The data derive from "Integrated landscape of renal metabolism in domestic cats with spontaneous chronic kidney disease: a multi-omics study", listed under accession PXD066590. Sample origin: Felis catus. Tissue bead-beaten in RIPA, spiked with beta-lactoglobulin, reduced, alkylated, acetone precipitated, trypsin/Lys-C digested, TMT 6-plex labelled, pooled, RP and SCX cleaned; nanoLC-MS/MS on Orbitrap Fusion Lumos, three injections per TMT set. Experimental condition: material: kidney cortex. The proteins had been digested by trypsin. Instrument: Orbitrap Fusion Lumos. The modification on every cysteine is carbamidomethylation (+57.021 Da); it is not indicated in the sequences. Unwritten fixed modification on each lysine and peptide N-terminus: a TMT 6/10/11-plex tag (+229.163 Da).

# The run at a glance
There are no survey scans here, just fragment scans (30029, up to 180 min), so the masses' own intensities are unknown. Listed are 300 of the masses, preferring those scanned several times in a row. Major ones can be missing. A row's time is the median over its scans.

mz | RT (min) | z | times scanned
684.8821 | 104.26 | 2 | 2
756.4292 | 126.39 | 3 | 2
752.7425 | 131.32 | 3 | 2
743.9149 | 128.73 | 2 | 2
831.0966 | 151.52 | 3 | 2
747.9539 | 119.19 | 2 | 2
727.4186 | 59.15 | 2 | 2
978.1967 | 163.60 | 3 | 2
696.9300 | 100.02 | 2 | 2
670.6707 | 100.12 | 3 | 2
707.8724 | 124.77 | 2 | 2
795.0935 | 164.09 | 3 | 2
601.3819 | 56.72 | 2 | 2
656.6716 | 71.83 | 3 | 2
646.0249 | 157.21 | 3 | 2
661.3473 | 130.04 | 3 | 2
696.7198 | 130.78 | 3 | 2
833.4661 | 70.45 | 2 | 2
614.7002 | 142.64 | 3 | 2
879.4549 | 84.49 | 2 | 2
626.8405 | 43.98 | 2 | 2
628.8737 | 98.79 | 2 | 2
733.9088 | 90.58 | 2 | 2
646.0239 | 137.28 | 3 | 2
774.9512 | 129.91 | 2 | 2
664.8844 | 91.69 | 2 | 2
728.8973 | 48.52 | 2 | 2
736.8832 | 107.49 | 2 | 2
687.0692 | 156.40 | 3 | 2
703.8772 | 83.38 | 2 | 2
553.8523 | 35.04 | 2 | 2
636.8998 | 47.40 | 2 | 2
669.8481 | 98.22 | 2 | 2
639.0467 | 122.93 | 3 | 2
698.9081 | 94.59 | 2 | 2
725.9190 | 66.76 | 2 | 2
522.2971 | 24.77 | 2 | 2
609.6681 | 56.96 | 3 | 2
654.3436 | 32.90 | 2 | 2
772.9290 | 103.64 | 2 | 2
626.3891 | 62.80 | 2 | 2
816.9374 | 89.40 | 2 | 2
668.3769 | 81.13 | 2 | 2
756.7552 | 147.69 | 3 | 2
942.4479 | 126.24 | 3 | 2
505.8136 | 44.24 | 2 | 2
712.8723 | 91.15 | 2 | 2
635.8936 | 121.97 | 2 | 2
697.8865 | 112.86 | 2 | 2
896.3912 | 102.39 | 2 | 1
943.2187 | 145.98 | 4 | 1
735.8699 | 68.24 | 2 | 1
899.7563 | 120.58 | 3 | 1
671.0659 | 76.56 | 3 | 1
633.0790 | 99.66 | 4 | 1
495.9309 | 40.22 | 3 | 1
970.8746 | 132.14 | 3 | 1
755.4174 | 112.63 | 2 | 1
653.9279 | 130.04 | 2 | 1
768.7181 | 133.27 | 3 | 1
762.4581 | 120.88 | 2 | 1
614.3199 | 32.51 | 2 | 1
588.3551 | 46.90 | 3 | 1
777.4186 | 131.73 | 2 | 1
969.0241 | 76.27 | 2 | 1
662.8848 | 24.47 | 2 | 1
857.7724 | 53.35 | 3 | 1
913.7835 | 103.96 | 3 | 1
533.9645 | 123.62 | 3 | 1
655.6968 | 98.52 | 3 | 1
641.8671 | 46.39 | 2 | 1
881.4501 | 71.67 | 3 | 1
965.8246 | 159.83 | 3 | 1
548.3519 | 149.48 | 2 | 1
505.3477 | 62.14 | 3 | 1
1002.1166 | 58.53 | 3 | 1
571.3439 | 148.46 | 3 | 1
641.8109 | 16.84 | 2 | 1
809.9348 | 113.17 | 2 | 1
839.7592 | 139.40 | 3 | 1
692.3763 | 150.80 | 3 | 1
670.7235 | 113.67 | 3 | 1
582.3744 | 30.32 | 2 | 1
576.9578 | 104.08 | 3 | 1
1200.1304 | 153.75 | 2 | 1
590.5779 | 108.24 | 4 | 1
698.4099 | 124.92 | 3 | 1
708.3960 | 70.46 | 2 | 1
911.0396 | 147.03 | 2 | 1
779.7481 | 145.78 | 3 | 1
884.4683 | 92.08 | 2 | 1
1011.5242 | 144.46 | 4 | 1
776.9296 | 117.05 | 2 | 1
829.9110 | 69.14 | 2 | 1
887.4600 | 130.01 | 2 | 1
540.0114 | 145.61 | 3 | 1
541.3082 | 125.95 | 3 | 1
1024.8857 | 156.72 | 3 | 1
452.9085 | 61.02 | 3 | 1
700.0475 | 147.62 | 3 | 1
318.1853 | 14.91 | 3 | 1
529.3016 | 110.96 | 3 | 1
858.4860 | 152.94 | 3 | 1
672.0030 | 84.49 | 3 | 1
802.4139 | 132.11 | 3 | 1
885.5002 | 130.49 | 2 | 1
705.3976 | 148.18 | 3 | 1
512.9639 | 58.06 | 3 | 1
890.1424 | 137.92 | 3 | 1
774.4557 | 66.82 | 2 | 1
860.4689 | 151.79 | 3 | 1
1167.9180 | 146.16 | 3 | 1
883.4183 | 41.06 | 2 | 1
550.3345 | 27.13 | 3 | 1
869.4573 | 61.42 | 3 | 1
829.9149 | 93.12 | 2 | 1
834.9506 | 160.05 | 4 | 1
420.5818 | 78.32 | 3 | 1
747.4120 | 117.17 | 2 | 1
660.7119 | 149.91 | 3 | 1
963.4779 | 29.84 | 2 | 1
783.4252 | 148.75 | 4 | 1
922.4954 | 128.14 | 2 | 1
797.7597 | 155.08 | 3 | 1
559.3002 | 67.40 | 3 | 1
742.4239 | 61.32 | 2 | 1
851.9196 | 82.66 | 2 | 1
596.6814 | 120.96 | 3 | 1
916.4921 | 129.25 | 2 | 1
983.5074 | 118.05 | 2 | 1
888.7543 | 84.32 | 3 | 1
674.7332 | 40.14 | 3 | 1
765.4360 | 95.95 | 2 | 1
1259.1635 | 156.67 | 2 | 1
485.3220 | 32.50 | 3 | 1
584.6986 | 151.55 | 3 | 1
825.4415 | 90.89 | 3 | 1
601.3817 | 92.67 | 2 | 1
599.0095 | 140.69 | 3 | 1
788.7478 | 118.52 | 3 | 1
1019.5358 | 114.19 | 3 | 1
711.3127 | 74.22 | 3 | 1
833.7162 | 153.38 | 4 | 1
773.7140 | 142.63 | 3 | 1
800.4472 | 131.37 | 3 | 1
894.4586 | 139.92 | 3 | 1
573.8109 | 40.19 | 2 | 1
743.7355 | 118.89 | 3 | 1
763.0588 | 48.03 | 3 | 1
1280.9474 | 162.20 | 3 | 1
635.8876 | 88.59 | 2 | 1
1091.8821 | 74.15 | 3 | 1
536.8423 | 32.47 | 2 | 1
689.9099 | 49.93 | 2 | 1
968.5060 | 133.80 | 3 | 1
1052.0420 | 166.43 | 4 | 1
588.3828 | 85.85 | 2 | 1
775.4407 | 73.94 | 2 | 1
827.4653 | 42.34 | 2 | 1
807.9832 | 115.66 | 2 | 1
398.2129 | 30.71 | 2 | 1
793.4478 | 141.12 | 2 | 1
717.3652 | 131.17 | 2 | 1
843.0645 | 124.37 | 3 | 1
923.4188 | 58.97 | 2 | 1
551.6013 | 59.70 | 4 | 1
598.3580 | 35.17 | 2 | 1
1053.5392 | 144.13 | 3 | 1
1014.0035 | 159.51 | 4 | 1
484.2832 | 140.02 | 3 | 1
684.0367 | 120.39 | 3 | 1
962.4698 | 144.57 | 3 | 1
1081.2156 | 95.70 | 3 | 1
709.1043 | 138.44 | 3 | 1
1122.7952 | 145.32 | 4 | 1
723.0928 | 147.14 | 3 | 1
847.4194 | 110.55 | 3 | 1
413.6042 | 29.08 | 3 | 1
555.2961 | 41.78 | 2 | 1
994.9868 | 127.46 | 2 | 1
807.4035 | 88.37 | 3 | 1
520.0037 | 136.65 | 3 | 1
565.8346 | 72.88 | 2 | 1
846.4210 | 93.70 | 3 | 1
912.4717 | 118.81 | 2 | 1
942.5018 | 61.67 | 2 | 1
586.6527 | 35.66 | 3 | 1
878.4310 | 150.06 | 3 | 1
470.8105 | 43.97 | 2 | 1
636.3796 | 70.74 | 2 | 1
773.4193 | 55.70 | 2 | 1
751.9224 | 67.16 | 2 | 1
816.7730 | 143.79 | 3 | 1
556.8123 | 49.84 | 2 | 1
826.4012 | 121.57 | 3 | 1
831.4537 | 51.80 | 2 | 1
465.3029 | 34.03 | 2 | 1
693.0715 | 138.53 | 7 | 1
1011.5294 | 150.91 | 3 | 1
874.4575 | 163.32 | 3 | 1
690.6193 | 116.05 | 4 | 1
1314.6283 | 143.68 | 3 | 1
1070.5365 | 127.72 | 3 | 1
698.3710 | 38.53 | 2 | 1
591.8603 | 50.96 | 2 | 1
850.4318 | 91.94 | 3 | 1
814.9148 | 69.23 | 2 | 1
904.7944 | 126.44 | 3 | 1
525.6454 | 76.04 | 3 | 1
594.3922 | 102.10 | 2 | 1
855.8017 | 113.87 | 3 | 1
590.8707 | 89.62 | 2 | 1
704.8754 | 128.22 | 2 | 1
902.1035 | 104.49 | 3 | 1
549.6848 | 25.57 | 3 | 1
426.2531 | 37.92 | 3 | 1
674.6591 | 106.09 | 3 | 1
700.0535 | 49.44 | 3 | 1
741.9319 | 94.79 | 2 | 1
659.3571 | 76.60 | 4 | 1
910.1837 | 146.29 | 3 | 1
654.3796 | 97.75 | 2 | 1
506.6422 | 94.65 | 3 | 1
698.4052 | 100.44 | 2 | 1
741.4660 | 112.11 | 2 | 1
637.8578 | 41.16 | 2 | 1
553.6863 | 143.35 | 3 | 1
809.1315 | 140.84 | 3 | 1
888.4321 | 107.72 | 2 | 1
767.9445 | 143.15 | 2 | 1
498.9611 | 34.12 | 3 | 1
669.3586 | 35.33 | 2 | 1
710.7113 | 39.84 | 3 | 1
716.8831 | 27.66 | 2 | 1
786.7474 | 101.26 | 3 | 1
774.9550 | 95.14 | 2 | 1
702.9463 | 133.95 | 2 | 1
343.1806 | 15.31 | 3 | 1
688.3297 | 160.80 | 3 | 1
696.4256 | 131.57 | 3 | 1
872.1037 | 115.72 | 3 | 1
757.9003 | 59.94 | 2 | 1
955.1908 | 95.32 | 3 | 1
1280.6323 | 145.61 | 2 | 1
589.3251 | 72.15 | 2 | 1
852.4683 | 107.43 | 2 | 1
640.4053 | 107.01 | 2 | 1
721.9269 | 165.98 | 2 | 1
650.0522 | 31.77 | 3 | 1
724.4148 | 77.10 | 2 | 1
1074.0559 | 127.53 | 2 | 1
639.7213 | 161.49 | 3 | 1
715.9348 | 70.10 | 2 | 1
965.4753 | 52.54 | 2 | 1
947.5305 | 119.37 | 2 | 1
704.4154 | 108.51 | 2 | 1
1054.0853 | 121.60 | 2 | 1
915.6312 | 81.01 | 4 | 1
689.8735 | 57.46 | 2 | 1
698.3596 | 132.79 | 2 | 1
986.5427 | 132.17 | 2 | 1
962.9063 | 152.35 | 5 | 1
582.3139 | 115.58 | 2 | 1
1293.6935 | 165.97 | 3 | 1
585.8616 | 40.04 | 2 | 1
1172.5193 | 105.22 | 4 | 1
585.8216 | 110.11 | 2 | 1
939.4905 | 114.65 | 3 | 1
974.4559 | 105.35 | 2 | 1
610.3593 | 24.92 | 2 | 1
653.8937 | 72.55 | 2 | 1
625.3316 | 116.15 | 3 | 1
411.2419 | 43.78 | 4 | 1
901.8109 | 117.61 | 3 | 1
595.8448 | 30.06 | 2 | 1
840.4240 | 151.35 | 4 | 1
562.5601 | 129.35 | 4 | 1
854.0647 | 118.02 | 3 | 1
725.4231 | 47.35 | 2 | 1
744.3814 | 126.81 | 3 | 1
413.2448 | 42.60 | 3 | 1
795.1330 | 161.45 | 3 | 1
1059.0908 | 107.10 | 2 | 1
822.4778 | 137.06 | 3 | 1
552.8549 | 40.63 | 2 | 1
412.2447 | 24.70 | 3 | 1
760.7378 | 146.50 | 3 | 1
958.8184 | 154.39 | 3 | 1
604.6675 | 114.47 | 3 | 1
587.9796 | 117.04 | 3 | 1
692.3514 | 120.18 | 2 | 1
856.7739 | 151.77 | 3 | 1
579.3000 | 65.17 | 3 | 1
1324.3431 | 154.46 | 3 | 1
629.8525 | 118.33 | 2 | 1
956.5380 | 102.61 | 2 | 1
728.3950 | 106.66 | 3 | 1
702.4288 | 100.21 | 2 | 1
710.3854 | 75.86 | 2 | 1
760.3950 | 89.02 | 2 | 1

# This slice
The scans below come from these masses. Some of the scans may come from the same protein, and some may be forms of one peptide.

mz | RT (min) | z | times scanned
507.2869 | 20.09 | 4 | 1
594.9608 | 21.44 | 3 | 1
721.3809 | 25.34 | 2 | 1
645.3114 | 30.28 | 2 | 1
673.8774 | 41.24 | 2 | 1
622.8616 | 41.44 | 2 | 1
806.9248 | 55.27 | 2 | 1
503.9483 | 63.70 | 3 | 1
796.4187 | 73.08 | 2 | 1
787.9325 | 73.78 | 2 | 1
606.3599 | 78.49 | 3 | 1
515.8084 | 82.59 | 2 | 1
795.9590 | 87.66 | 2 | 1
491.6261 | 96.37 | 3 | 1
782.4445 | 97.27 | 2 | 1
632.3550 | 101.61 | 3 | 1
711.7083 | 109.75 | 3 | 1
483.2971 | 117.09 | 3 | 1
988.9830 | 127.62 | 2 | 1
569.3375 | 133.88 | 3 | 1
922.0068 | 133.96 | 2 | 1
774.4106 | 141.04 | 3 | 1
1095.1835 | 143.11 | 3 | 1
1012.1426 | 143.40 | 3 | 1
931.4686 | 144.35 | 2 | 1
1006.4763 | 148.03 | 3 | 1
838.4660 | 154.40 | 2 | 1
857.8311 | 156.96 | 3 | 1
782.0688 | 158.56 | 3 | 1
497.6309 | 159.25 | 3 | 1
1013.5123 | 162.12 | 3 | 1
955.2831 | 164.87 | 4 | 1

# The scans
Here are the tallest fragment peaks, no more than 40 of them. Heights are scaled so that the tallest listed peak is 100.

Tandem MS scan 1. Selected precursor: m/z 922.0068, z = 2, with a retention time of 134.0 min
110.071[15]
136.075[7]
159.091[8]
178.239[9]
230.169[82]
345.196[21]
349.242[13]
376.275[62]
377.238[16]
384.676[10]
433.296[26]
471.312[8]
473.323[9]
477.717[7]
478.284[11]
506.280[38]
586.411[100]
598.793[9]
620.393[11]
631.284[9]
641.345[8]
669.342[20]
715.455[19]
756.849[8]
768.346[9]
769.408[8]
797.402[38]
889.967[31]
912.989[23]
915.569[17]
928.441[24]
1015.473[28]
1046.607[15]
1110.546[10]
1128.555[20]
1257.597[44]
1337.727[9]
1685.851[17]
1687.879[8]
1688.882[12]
Likeliest peptide: FEYQMSLEPIK (99%)
Protein: VWFA domain-containing protein (ITGA1, A0ABI7XSL0)
Assignments:
immonium Y 136.075
tag ion 230.169
a1+ 349.242
y1+ 376.275
b1+ 377.238
a2+ 478.284
b2+ 506.280
y3+ 586.411
a3+ 641.345
b3+ 669.342
y4+ 715.455
a4+ 769.408
b4+ 797.402
y6+ 915.569
b5+ 928.441
b6+ 1015.473
y7+ 1046.607
b7-H2O+ 1110.546
b7+ 1128.555
b8+ 1257.597
y9+ 1337.727

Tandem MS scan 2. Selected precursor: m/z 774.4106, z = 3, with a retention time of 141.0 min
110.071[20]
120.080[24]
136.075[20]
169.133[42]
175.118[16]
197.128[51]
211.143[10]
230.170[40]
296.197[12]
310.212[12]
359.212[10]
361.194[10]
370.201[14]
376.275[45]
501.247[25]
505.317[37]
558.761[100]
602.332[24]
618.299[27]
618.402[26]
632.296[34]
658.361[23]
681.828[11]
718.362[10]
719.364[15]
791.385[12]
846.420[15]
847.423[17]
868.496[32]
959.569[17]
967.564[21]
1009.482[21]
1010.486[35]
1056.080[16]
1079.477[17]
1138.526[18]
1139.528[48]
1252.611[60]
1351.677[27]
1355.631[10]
Likeliest peptide: EVGSHFDDFVNNLIEK (99%)
Protein: O-acyltransferase (SOAT1, A0ABI7WAV2)
Assignments:
immonium H 110.071
immonium F 120.080
tag ion 230.170
b1+ 359.212
b5-H2O++ 361.194
b5++ 370.201
y1+ 376.275
b7++ 501.247
y2+ 505.317
b8++ 558.761
b4+ 602.332
y3+ 618.402
b9++ 632.296
b10++ 681.828
y6+ 959.569

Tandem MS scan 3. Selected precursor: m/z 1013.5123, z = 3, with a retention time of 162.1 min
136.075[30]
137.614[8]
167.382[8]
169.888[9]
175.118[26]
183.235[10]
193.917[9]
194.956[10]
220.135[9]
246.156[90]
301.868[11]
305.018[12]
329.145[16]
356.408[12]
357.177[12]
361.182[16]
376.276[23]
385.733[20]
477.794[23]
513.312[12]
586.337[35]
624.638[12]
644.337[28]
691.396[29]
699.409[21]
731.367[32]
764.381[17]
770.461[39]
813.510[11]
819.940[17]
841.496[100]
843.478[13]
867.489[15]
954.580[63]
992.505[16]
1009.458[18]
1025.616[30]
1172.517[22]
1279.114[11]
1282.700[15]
Likeliest peptide: VEQIAAIAQELNELDYYDSPSVN[Deamidated]AR (99%)
Protein: Actinin alpha 1 (ACTN1, A0ABI8AET1)
Assignments:
immonium Y 136.075
y1+ 175.118
y2+ 246.156
AQE internal 329.145
ELN internal 357.177
y3+ 361.182
b3+ 586.337
y6+ 644.337
y7+ 731.367
b5+ 770.461
b6+ 841.496
b7+ 954.580
y9+ 1009.458
b8+ 1025.616
y10+ 1172.517

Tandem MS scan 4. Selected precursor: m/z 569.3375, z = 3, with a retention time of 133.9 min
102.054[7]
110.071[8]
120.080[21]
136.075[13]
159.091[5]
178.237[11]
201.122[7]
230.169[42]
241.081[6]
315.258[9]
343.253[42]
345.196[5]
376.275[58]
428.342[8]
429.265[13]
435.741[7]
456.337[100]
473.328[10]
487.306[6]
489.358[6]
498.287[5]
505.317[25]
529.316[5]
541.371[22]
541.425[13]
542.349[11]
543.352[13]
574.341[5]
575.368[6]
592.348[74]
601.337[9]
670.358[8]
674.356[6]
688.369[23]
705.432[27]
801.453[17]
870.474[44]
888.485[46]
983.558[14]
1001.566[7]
Likeliest peptide: LEESLSIISEK (99%)
Protein: Protein phosphatase 1 regulatory subunit 21 (PPP1R21, A0ABI7X8P7)
Assignments:
immonium E 102.054
SL internal 201.122
tag ion 230.169
a1+ 315.258
b1+ 343.253
y1+ 376.275
y2-H2O+ 487.306
y2+ 505.317
y3-H2O+ 574.341
y3+ 592.348
b3+ 601.337
b4-H2O+ 670.358
b4+ 688.369
y4+ 705.432
b5+ 801.453
b6-H2O+ 870.474
b6+ 888.485
b7-H2O+ 983.558
b7+ 1001.566

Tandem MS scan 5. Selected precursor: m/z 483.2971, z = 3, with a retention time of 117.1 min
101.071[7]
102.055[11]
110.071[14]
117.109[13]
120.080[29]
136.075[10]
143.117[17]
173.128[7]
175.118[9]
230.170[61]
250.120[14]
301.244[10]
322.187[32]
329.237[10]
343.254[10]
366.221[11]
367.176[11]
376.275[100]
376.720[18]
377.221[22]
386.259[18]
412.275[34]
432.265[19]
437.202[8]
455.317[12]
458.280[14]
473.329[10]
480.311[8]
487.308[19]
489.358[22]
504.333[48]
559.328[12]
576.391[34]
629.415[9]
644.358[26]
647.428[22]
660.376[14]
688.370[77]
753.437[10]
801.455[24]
Likeliest peptide: IDTEIASLK (99%)
Protein: Coiled-coil domain containing 90B (CCDC90B, A0ABI7ZD83)
Assignments:
immonium E 102.055
tag ion 230.170
b1+ 343.254
y1+ 376.275
b2+ 458.280
y2+ 489.358
b3+ 559.328
y3+ 576.391
y4-H2O+ 629.415
y4+ 647.428
a4+ 660.376
b4+ 688.370
b5+ 801.455

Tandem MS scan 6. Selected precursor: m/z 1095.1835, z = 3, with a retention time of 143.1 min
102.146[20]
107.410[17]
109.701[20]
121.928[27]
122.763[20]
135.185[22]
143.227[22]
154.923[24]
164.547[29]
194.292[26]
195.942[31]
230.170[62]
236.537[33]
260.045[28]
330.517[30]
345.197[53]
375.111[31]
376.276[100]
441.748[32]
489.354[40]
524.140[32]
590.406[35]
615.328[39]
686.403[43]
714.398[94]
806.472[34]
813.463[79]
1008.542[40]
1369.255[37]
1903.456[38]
Likeliest peptide: N[Deamidated]GVNVVSGPVFDSDYDGCYDSSETLK (85%)
Protein: SMB domain-containing protein (ENPP1, A0ABI7XJ54)
Assignments:
tag ion 230.170
b1+ 345.197
y1+ 376.276
y2+ 489.354
y3+ 590.406
b4+ 615.328
a5+ 686.403
b5+ 714.398
y5+ 806.472
b6+ 813.463
y7+ 1008.542

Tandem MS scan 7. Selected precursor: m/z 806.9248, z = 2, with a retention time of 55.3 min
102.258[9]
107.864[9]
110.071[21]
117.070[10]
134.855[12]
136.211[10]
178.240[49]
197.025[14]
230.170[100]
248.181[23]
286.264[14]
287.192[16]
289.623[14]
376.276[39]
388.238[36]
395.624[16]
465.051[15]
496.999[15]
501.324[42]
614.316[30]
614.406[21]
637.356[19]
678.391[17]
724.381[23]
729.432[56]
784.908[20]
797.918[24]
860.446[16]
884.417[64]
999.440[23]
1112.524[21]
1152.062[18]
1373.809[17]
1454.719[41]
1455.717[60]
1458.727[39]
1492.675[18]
Likeliest peptide: GTILDCSTCK (99%)
Protein: VWFA domain-containing protein (ITGA1, A0ABI7XSL0)
Assignments:
tag ion 230.170
b1+ 287.192
y1+ 376.276
b2+ 388.238
b3+ 501.324
b4+ 614.406
y3+ 637.356
y4+ 724.381
b5+ 729.432
precursor-H2O++ 797.918
y5+ 884.417
y6+ 999.440
y7+ 1112.524

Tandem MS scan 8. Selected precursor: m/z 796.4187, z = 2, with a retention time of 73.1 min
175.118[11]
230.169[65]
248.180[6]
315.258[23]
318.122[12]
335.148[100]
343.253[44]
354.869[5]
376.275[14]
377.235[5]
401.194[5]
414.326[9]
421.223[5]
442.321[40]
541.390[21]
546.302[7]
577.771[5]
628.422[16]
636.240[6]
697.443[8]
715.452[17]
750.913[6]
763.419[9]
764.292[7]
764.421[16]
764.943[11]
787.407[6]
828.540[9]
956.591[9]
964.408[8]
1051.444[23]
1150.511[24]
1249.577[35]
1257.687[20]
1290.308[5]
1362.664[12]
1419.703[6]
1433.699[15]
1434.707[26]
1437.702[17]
Likeliest peptide: LVVSSLQGEDCR (99%)
Protein: COMM domain-containing protein 5 (COMMD5, A0ABI7VSK9)
Assignments:
y1+ 175.118
tag ion 230.169
a1+ 315.258
y2-NH3+ 318.122
y2+ 335.148
b1+ 343.253
a2+ 414.326
b2+ 442.321
b3+ 541.390
b4+ 628.422
y5+ 636.240
b5-H2O+ 697.443
b5+ 715.452
y6+ 764.292
precursor-H2O++ 787.407
b6+ 828.540
b7+ 956.591
y8+ 964.408
y9+ 1051.444
y10+ 1150.511
y11+ 1249.577
b10+ 1257.687

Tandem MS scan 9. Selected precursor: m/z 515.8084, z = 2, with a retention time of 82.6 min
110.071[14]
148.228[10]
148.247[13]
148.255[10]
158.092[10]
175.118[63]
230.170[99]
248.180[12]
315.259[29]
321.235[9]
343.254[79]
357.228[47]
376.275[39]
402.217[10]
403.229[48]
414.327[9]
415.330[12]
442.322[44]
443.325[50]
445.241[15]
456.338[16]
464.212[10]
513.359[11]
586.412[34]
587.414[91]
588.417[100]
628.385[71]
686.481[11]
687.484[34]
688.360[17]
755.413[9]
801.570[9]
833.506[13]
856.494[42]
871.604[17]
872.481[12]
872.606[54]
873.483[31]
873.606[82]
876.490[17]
Likeliest peptide: LLGDLDR (40%)
Protein: COMM domain-containing protein 5 (COMMD5, A0ABI7VSK9), if the peptide is right
Assignments:
y1-NH3+ 158.092
y1+ 175.118
tag ion 230.170
a1+ 315.259
b1+ 343.254
y3+ 403.229
b2+ 456.338
b3+ 513.359
b4+ 628.385
y6+ 688.360
b6+ 856.494

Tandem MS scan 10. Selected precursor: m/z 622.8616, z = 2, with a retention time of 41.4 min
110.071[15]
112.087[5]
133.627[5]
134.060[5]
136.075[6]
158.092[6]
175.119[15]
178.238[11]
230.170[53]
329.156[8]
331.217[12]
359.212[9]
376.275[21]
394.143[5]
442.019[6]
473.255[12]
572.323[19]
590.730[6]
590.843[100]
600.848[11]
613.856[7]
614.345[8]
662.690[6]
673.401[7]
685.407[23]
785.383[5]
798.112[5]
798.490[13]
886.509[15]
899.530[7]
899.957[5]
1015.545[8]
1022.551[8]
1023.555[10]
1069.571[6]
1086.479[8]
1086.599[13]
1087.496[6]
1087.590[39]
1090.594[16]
Likeliest peptide: ENVLITGGGR (99%)
Protein: Ketoreductase domain-containing protein (DHRS3, A0ABI8AP08)
Assignments:
immonium R-NH3 112.087
y1-NH3+ 158.092
y1+ 175.119
tag ion 230.170
y4-NH3+ 329.156
a1+ 331.217
b1+ 359.212
b2+ 473.255
b3+ 572.323
precursor-H2O++ 613.856
precursor-NH3++ 614.345
y7+ 673.401
b4+ 685.407
b5+ 798.490
y9+ 886.509
b6+ 899.530

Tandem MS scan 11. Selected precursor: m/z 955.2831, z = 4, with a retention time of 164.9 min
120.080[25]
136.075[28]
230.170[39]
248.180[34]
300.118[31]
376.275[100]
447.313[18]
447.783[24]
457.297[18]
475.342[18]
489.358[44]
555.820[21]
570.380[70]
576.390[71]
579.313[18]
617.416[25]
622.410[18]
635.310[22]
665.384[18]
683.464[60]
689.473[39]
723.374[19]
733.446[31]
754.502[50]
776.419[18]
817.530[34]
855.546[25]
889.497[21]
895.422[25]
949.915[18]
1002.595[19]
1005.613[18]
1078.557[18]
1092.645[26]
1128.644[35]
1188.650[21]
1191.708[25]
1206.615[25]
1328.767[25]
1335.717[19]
Likeliest peptide: NILIATGSEVTPFPGITIDEDTIVSSTGALSLK (90%)
Protein: Dihydrolipoyl dehydrogenase (DLD, A0ABI7X6D9)
Assignments:
immonium F 120.080
tag ion 230.170
y1+ 376.275
b2+ 457.297
y2+ 489.358
b3+ 570.380
y3+ 576.390
b4+ 683.464
y4+ 689.473
b5+ 754.502
y6+ 817.530
b6+ 855.546
y8+ 1005.613
y9+ 1092.645
b9+ 1128.644
y10+ 1191.708
b11+ 1328.767

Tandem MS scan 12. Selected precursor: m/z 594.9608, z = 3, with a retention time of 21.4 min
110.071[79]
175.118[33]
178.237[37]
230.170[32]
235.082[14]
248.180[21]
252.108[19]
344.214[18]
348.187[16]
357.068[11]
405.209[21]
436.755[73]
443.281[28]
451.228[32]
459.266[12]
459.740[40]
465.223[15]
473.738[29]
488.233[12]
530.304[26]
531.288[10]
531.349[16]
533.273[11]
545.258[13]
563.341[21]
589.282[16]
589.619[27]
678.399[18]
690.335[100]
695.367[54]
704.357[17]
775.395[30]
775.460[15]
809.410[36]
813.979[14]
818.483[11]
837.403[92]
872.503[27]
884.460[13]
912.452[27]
Likeliest peptide: NVHDNHFCAVNAR (99%)
Protein: Coronin (CORO2B, A0ABI7Z424)
Assignments:
immonium H 110.071
y1+ 175.118
tag ion 230.170
NH internal 252.108
b1+ 344.214
b4++ 348.187
b5++ 405.209
b2+ 443.281
y4+ 459.266
b6-NH3++ 465.223
b6++ 473.738
y5+ 530.304
precursor-NH3+++ 589.282
precursor-NH3+++ 13C 589.619
y6+ 690.335
b4+ 695.367
b5+ 809.410
y7+ 837.403

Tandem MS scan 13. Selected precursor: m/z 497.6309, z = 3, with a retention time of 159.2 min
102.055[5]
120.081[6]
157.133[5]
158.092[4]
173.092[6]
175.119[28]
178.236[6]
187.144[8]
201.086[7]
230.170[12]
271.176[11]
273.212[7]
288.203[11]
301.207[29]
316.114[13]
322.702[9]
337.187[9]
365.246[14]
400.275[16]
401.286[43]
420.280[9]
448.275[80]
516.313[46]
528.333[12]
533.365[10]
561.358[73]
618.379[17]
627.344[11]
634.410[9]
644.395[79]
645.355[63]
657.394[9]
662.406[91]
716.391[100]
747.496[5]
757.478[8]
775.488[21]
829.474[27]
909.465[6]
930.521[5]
Likeliest peptide: AFLTLAEDILR (99%)
Protein: small monomeric GTPase (RAB10, A0ABI7XNL1)
Assignments:
immonium E 102.055
immonium F 120.081
y1-NH3+ 158.092
AE-CO internal 173.092
y1+ 175.119
AE internal 201.086
tag ion 230.170
y2-NH3+ 271.176
a1+ 273.212
y2+ 288.203
b1+ 301.207
AED internal 316.114
y3+ 401.286
a2+ 420.280
b2+ 448.275
y4+ 516.313
a3+ 533.365
b3+ 561.358
y5-H2O+ 627.344
a4+ 634.410
b4-H2O+ 644.395
y5+ 645.355
b4+ 662.406
y6+ 716.391
a5+ 747.496
b5-H2O+ 757.478
b5+ 775.488
y7+ 829.474
y8+ 930.521

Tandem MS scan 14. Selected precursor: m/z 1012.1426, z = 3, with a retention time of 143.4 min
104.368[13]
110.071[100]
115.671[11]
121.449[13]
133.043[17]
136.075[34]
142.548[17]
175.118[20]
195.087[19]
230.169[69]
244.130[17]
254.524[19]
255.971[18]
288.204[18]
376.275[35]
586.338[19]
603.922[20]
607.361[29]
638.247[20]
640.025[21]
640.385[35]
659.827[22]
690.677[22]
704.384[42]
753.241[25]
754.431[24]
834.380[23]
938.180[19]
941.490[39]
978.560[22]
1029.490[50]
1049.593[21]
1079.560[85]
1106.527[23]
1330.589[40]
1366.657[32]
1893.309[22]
Likeliest peptide: DM[Oxidation]LVWDTPYHTVWDCDFSSGK isolated at M+1 (90%)
Protein: Acetyl-coenzyme A synthetase (ACSS1, A0ABI7VY41)
Assignments:
immonium H 110.071
immonium C(cam) 133.043
immonium Y 136.075
tag ion 230.169
y1+ 376.275
y4+ 607.361
b4-CH4SO+ 640.385
b4+ 704.384
y5+ 754.431
y12++ 834.380
b6-CH4SO+ 941.490
y7+ 1029.490
b7+ 1106.527
y9+ 1330.589
b9+ 1366.657

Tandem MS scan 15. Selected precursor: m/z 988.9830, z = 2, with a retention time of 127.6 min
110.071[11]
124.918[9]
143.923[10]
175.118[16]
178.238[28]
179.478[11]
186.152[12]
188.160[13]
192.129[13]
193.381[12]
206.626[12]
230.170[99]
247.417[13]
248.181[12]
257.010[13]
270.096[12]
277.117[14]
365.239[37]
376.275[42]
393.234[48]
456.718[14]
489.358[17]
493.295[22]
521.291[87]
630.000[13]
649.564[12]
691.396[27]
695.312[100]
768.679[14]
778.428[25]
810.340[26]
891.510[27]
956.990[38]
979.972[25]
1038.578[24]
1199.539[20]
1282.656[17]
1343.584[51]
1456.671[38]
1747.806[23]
Likeliest peptide: YQLGSLFEDTCSATR (99%)
Protein: Solute carrier organic anion transporter family member (SLCO4A1, A0ABI7WKT5)
Assignments:
y1+ 175.118
tag ion 230.170
FE internal 277.117
a1+ 365.239
b1+ 393.234
a2+ 493.295
b2+ 521.291
b4+ 691.396
y6+ 695.312
b5+ 778.428
y7+ 810.340
b6+ 891.510
precursor-H2O++ 979.972
b7+ 1038.578
y10+ 1199.539
b9+ 1282.656
y12+ 1343.584
y13+ 1456.671

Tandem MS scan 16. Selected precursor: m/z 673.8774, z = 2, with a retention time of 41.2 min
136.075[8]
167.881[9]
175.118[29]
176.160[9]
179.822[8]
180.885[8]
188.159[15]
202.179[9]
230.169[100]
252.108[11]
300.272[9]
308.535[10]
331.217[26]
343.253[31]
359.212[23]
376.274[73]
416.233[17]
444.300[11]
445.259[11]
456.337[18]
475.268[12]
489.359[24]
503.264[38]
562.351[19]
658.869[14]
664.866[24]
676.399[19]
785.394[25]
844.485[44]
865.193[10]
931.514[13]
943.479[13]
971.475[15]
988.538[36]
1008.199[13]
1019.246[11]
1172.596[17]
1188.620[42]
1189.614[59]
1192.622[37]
Likeliest peptide: EGSPANWK (99%)
Protein: Actin like 6A (ACTL6A, A0ABI7XXA1)
Assignments:
tag ion 230.169
a1+ 331.217
b1+ 359.212
y1+ 376.274
b2+ 416.233
a3+ 475.268
b3+ 503.264
y2+ 562.351
precursor-H2O++ 664.866
y3+ 676.399
b6+ 785.394
y5+ 844.485
y6+ 931.514
a7+ 943.479
b7+ 971.475
y7+ 988.538

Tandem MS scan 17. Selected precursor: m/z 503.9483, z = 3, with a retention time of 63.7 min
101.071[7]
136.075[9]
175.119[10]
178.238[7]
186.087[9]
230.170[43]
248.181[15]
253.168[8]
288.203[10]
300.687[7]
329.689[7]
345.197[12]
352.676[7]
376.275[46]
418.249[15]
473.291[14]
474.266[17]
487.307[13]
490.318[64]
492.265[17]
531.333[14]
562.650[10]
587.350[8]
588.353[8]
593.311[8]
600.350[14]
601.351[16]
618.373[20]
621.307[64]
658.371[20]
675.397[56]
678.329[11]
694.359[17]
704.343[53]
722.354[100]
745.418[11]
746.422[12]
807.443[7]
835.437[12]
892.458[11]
Likeliest peptide: DFETIGQNK (99%)
Protein: C2 domain-containing protein (MYOF, A0ABI7XJ63)
Assignments:
immonium Q 101.071
GQ internal 186.087
tag ion 230.170
y4-NH3++ 329.689
b1+ 345.197
y1+ 376.275
y2-NH3+ 473.291
y2+ 490.318
b2+ 492.265
a3+ 593.311
y3-NH3+ 601.351
y3+ 618.373
b3+ 621.307
y4-NH3+ 658.371
y4+ 675.397
a4+ 694.359
b4-H2O+ 704.343
b4+ 722.354
a5+ 807.443
b5+ 835.437
b6+ 892.458

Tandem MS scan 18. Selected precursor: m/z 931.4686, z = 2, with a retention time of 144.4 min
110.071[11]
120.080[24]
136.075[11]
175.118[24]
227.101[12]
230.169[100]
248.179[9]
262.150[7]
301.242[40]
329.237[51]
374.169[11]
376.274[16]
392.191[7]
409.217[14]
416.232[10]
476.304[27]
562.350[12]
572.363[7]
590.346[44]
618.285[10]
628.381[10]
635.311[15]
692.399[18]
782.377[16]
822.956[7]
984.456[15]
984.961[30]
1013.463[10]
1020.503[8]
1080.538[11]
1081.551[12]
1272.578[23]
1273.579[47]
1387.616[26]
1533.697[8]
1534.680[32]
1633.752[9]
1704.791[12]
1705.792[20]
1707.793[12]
Likeliest peptide: VFNPYTEFPEFSR (99%)
Protein: EF-hand domain family member D1 (A0ABI7YDQ4)
Assignments:
immonium F 120.080
immonium Y 136.075
y1+ 175.118
PE internal 227.101
tag ion 230.169
y2+ 262.150
a1+ 301.242
b1+ 329.237
EFP internal 374.169
y3-NH3+ 392.191
y3+ 409.217
b2+ 476.304
a3+ 562.350
b3+ 590.346
y5-NH3+ 618.285
y5+ 635.311
y6+ 782.377
y10+ 1272.578
y12+ 1533.697

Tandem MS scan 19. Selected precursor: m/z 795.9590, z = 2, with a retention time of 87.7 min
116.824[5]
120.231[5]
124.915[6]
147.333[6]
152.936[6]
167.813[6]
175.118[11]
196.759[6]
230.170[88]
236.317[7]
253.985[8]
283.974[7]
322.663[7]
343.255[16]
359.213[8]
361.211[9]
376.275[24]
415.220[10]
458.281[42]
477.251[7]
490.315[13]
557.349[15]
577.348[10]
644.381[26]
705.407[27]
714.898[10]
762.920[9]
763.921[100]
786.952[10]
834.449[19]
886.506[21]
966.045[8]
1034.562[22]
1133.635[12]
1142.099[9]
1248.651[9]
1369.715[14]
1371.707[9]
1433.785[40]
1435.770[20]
Likeliest peptide: IDVSIEGASGGK (99%)
Protein: Dihydrolipoyl dehydrogenase (DLD, A0ABI7X6D9)
Assignments:
tag ion 230.170
b1+ 343.255
y1+ 376.275
DVSI internal 415.220
b2+ 458.281
y3+ 490.315
b3+ 557.349
y4+ 577.348
b4+ 644.381
y6+ 705.407
precursor-H2O++ 786.952
y7+ 834.449
b6+ 886.506
y9+ 1034.562
y10+ 1133.635
y11+ 1248.651

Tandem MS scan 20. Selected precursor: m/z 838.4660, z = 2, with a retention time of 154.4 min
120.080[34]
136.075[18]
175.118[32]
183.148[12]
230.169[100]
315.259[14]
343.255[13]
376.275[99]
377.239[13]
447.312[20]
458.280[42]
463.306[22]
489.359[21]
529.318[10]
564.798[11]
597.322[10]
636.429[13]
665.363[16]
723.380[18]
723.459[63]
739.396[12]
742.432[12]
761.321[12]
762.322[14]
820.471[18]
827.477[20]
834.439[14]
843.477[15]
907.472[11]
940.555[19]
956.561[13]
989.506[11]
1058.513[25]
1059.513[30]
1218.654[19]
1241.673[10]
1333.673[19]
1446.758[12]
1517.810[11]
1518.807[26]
Likeliest peptide: LDAVNTLLTMAER (99%)
Protein: C2 domain-containing protein (MYOF, A0ABI7XJ63)
Assignments:
y1+ 175.118
tag ion 230.169
a1+ 315.259
b1+ 343.255
b2+ 458.280
b3+ 529.318
b5+ 742.432
b6+ 843.477
b7+ 956.561
y11+ 1218.654
y12+ 1333.673

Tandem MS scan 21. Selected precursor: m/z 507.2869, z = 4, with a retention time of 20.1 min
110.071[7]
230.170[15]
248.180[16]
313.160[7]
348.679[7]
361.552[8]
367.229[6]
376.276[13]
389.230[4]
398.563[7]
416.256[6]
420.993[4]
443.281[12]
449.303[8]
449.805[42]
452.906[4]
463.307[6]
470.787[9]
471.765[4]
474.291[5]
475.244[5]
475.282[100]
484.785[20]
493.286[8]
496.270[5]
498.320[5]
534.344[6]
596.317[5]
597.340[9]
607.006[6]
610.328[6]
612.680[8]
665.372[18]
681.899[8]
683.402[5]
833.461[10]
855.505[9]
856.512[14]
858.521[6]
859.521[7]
Likeliest peptide: GRPPPPHPQPAPGPAAPR (90%)
Protein: Anaphase-promoting complex subunit 2 (TMEM210, A0ABI8AL07)
Assignments:
immonium H 110.071
tag ion 230.170
b9+++ 398.563
b6++ 416.256
b7++ 484.785
y15+++ 496.270
b9++ 597.340
y7+ 665.372
y9+ 833.461

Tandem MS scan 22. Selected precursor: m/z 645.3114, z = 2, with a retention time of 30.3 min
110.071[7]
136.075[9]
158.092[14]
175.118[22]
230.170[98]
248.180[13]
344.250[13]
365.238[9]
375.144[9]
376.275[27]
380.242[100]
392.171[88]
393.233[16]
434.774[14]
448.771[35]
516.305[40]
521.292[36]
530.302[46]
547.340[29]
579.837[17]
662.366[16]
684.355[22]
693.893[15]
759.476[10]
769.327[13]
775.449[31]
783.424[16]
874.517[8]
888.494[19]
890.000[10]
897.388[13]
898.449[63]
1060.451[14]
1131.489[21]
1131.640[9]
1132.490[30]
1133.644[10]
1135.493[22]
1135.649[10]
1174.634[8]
Likeliest peptide: YQYVDCGR (99%)
Protein: Transmembrane protein 106B (TMEM106B, A0ABI7W061)
Assignments:
immonium Y 136.075
y1-NH3+ 158.092
y1+ 175.118
tag ion 230.170
a1+ 365.238
y3-NH3+ 375.144
y3+ 392.171
b1+ 393.233
b2+ 521.292
b3+ 684.355
y6+ 769.327
b4+ 783.424
y7+ 897.388
b5+ 898.449

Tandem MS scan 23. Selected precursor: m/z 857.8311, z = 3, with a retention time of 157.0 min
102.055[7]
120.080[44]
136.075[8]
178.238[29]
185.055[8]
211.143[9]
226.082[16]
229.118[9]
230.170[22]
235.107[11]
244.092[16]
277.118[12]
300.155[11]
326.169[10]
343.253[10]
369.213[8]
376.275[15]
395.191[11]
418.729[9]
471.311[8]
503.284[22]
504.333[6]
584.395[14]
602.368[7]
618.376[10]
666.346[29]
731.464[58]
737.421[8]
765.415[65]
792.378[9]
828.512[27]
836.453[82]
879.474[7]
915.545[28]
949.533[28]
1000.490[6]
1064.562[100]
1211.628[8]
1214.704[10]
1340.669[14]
Likeliest peptide: IQIFPIDSAIDTISPLNQK (98%)
Protein: Protein phosphatase 1 regulatory subunit 21 (PPP1R21, A0ABI7X8P7)
Assignments:
immonium F 120.080
tag ion 230.170
AID internal 300.155
PID internal 326.169
b1+ 343.253
y1+ 376.275
b2+ 471.311
y2+ 504.333
b3+ 584.395
y3+ 618.376
b4+ 731.464
b5+ 828.512
y6+ 915.545
b9+ 1214.704

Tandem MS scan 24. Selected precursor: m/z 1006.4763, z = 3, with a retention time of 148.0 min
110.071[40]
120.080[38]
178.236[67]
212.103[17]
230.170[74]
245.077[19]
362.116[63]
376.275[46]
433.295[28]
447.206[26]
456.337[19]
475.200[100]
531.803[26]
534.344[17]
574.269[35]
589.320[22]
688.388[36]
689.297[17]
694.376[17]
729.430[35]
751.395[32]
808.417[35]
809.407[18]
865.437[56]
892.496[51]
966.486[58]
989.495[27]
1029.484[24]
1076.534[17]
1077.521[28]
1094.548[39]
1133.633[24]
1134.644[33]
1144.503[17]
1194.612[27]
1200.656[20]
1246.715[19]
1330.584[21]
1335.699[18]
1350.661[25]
Likeliest peptide: DMLVWDTPYHTVWDCDFSSGK (90%)
Protein: Acetyl-coenzyme A synthetase (ACSS1, A0ABI7VY41)
Assignments:
immonium H 110.071
immonium F 120.080
tag ion 230.170
y1+ 376.275
y2+ 433.295
b3+ 589.320
b4+ 688.388
b6+ 989.495
y7+ 1029.484
y8+ 1144.503
y9+ 1330.584
b9+ 1350.661

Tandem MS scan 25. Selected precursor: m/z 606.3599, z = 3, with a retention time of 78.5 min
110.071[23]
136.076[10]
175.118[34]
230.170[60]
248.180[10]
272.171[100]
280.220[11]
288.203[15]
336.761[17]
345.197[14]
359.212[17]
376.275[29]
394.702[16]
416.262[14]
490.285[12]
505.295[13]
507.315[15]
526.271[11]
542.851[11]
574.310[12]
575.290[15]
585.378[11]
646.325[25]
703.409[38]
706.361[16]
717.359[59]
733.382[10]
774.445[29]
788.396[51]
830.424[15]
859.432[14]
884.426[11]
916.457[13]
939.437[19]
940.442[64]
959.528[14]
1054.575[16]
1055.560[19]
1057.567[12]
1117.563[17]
Likeliest peptide: KIPWTAASSELR (90%)
Protein: SRA stem-loop interacting RNA binding protein (SLIRP, A0ABI7Y036)
Assignments:
y1+ 175.118
tag ion 230.170
y2+ 288.203
b5++ 542.851
y7+ 733.382
y10+ 1117.563

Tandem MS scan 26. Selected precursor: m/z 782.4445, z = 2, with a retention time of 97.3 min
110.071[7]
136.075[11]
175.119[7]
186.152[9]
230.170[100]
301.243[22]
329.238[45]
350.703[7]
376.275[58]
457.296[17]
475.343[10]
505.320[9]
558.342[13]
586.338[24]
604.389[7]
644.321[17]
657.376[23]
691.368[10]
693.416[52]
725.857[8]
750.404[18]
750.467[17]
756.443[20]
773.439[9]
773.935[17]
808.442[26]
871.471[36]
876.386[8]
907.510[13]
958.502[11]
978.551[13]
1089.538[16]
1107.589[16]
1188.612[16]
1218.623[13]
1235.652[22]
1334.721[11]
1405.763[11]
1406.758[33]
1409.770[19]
Likeliest peptide: VQEAVDSMVK (99%)
Protein: Protein FAM136A (FAM136A, A0ABI7X973)
Assignments:
tag ion 230.170
a1+ 301.243
b1+ 329.238
y1+ 376.275
b2+ 457.296
y2+ 475.343
a3+ 558.342
b3+ 586.338
b4+ 657.376
y4+ 693.416
b5+ 756.443
precursor-H2O++ 773.439
precursor-NH3++ 773.935
y5+ 808.442
b6+ 871.471
y6+ 907.510
b7+ 958.502
y7+ 978.551
b8+ 1089.538
y8+ 1107.589
b9+ 1188.612
y9-NH3+ 1218.623
y9+ 1235.652

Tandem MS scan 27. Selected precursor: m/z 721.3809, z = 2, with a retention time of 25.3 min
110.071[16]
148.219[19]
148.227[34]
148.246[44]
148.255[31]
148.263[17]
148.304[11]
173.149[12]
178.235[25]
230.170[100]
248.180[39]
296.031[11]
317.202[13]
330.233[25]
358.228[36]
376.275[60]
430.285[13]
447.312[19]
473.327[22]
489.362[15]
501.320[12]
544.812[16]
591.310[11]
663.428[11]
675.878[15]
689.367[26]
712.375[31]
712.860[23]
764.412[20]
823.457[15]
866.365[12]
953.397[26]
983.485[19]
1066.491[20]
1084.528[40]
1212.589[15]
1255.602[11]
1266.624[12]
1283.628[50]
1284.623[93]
Likeliest peptide: QTCCSSLK (99%)
Protein: VWFA domain-containing protein (ITGA1, A0ABI7XSL0)
Assignments:
tag ion 230.170
a1+ 330.233
b1+ 358.228
y1+ 376.275
y2+ 489.362
a3+ 591.310
y4+ 663.428
precursor-H2O++ 712.375
precursor-NH3++ 712.860
y5+ 823.457
b5+ 866.365
b6+ 953.397
y6+ 983.485
b7+ 1066.491
y7+ 1084.528

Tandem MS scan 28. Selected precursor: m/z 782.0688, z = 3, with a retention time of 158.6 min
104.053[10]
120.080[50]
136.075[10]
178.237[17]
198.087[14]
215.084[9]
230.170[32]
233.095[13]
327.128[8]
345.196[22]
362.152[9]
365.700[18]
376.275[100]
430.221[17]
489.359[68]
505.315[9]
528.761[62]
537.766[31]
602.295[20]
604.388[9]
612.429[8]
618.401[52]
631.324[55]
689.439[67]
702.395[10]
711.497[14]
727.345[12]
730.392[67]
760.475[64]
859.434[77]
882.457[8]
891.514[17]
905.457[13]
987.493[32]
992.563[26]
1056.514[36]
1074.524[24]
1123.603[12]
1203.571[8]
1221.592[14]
Likeliest peptide: N[Deamidated]ATNVEQSFMTMAAEIK (95%)
Protein: small monomeric GTPase (RAB1A, A0ABI7ZMN3)
Assignments:
immonium M 104.053
immonium F 120.080
MT-H2O internal 215.084
tag ion 230.170
MT internal 233.095
b1+ 345.196
y1+ 376.275
y2+ 489.359
y3+ 618.401
b4+ 631.324
y4+ 689.439
a5+ 702.395
b5+ 730.392
y5+ 760.475
b6+ 859.434
y6+ 891.514
y14-H2O++ 905.457
b7+ 987.493
y7+ 992.563
b8-H2O+ 1056.514
b8+ 1074.524
y8+ 1123.603
b9-H2O+ 1203.571
b9+ 1221.592

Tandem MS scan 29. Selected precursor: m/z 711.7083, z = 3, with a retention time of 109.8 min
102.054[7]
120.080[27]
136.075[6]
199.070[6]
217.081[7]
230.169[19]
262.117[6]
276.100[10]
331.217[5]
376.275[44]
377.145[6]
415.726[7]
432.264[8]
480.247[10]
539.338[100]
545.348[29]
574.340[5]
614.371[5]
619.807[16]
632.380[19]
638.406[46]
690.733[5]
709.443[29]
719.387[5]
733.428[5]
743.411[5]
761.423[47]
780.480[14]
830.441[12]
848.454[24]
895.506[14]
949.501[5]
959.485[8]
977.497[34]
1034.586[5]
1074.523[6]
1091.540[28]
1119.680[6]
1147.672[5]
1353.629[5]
Likeliest peptide: TTLSESENFDAAVYK (99%)
Protein: N-acylethanolamine-hydrolyzing acid amidase (NAAA, A0ABI7X3P4)
Assignments:
immonium E 102.054
immonium F 120.080
immonium Y 136.075
SE-H2O internal 199.070
SE internal 217.081
tag ion 230.169
NF internal 262.117
b1+ 331.217
y1+ 376.275
NFD internal 377.145
b2+ 432.264
y2+ 539.338
b3+ 545.348
b4-H2O+ 614.371
b4+ 632.380
y3+ 638.406
y4+ 709.443
a5+ 733.428
b5-H2O+ 743.411
b5+ 761.423
y5+ 780.480
b6-H2O+ 830.441
b6+ 848.454
y6+ 895.506
a7+ 949.501
b7-H2O+ 959.485
b7+ 977.497
b8+ 1091.540
b10+ 1353.629

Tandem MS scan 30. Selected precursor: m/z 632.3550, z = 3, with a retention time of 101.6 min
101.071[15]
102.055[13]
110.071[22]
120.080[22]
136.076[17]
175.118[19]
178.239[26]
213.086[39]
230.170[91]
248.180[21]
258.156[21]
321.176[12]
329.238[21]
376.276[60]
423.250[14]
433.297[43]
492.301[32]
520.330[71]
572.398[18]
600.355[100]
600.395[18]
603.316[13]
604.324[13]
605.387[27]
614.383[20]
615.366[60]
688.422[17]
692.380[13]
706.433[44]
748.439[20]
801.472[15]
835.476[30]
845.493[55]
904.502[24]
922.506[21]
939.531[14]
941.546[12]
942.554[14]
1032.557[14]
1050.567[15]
Likeliest peptide: VYITESQPDLSGK (99%)
Protein: Translation initiation factor eIF2B subunit alpha (A0ABI7ZM17)
Assignments:
immonium Q 101.071
immonium E 102.055
immonium Y 136.076
PD internal 213.086
tag ion 230.170
b1+ 329.238
y1+ 376.276
y6++ 423.250
y2+ 433.297
b2+ 492.301
y3+ 520.330
b3+ 605.387
b4-H2O+ 688.422
b4+ 706.433
y5+ 748.439
b5+ 835.476
y6+ 845.493
b6-H2O+ 904.502
b6+ 922.506
b7-H2O+ 1032.557
b7+ 1050.567

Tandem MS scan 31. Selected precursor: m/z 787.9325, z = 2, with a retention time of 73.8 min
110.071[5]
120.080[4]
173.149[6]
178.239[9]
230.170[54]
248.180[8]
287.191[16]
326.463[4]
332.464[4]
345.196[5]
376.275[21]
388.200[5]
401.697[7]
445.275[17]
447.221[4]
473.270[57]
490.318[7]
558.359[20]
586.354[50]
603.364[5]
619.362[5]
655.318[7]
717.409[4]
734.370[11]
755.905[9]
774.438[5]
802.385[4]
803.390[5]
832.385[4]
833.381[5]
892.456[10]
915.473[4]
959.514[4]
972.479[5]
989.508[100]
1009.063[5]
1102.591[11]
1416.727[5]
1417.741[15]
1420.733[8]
Likeliest peptide: GWIPGSEENK (99%)
Protein: C2 domain-containing protein (MYOF, A0ABI7XJ63)
Assignments:
tag ion 230.170
b1+ 287.191
y1+ 376.275
a2+ 445.275
b2+ 473.270
y2+ 490.318
a3+ 558.359
b3+ 586.354
y3+ 619.362
y6+ 892.456
y7-NH3+ 972.479
y7+ 989.508
y8+ 1102.591

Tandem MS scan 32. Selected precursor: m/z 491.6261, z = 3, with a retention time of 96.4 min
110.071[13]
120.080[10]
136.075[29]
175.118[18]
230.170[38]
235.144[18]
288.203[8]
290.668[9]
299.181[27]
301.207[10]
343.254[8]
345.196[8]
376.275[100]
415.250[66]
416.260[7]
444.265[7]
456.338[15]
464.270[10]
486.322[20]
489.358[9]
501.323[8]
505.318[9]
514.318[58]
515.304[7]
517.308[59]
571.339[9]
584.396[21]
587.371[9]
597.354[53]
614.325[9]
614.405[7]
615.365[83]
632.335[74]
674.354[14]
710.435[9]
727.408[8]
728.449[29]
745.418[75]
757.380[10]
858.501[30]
Likeliest peptide: ANVTILDTQIR (99%)
Protein: C2 domain-containing protein (MYOF, A0ABI7XJ63)
Assignments:
y1+ 175.118
tag ion 230.170
y2+ 288.203
b1+ 301.207
b2+ 415.250
y3+ 416.260
a3+ 486.322
b3+ 514.318
y4+ 517.308
a4+ 587.371
b4-H2O+ 597.354
y5-H2O+ 614.325
b4+ 615.365
y5+ 632.335
b5-H2O+ 710.435
y6-H2O+ 727.408
b5+ 728.449
y6+ 745.418
y7+ 858.501

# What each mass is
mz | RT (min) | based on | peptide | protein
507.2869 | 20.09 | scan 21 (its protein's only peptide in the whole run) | GRPPPPHPQPAPGPAAPR | TMEM210 (rests on one peptide)
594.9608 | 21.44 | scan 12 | NVHDNHFCAVNAR | CORO2B
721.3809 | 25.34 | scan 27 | QTCCSSLK | ITGA1
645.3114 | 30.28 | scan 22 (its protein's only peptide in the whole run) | YQYVDCGR | TMEM106B (rests on one peptide)
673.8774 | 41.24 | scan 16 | EGSPANWK | ACTL6A
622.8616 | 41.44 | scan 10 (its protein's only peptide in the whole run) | ENVLITGGGR | DHRS3 (rests on one peptide)
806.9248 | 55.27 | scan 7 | GTILDCSTCK | ITGA1
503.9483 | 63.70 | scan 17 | DFETIGQNK | MYOF
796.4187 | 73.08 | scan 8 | LVVSSLQGEDCR | COMMD5
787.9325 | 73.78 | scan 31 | GWIPGSEENK | MYOF
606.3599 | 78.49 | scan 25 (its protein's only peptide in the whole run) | KIPWTAASSELR | SLIRP (rests on one peptide)
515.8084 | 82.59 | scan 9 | LLGDLDR (only a guess) | COMMD5, if the peptide is right
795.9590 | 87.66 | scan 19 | IDVSIEGASGGK | DLD
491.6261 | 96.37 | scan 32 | ANVTILDTQIR | MYOF
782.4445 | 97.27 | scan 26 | VQEAVDSMVK | FAM136A
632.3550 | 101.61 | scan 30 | VYITESQPDLSGK | Translation initiation factor eIF2B subunit alpha (A0ABI7ZM17)
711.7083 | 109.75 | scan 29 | TTLSESENFDAAVYK | NAAA
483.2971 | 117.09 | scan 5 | IDTEIASLK | CCDC90B
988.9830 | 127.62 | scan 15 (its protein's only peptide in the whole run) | YQLGSLFEDTCSATR | SLCO4A1 (rests on one peptide)
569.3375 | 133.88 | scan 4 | LEESLSIISEK | PPP1R21
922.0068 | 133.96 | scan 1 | FEYQMSLEPIK | ITGA1
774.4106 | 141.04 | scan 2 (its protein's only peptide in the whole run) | EVGSHFDDFVNNLIEK | SOAT1 (rests on one peptide)
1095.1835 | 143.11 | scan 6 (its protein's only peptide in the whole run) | N[Deamidated]GVNVVSGPVFDSDYDGCYDSSETLK | ENPP1 (rests on one peptide)
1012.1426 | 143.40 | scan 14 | DM[Oxidation]LVWDTPYHTVWDCDFSSGK isolated at M+1 | ACSS1
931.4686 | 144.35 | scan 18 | VFNPYTEFPEFSR | EF-hand domain family member D1 (A0ABI7YDQ4)
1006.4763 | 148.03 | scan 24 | DMLVWDTPYHTVWDCDFSSGK | ACSS1
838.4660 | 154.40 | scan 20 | LDAVNTLLTMAER | MYOF
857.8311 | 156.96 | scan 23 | IQIFPIDSAIDTISPLNQK | PPP1R21
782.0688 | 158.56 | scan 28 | N[Deamidated]ATNVEQSFMTMAAEIK | RAB1A
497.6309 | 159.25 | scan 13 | AFLTLAEDILR | RAB10
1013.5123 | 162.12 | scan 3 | VEQIAAIAQELNELDYYDSPSVN[Deamidated]AR | ACTN1
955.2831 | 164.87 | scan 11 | NILIATGSEVTPFPGITIDEDTIVSSTGALSLK | DLD

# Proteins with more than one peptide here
- Scans 1, 7 and 27: 3 peptides of VWFA domain-containing protein (ITGA1, A0ABI7XSL0). These scans cover residues 546-564 and 1068-1077 of its 1190 residues.
- Scans 4 and 23: 2 peptides of Protein phosphatase 1 regulatory subunit 21 (PPP1R21, A0ABI7X8P7). These scans cover residues 369-379 and 435-453 of its 934 residues.
- Scans 11 and 19: 2 peptides of Dihydrolipoyl dehydrogenase (DLD, A0ABI7X6D9). These scans cover residues 178-210 and 289-300 of its 509 residues.
- Scans 17, 20, 31 and 32: 4 peptides of C2 domain-containing protein (MYOF, A0ABI7XJ63). These scans cover residues 71-79, 654-666, 713-723 and 1838-1847 of its 2080 residues.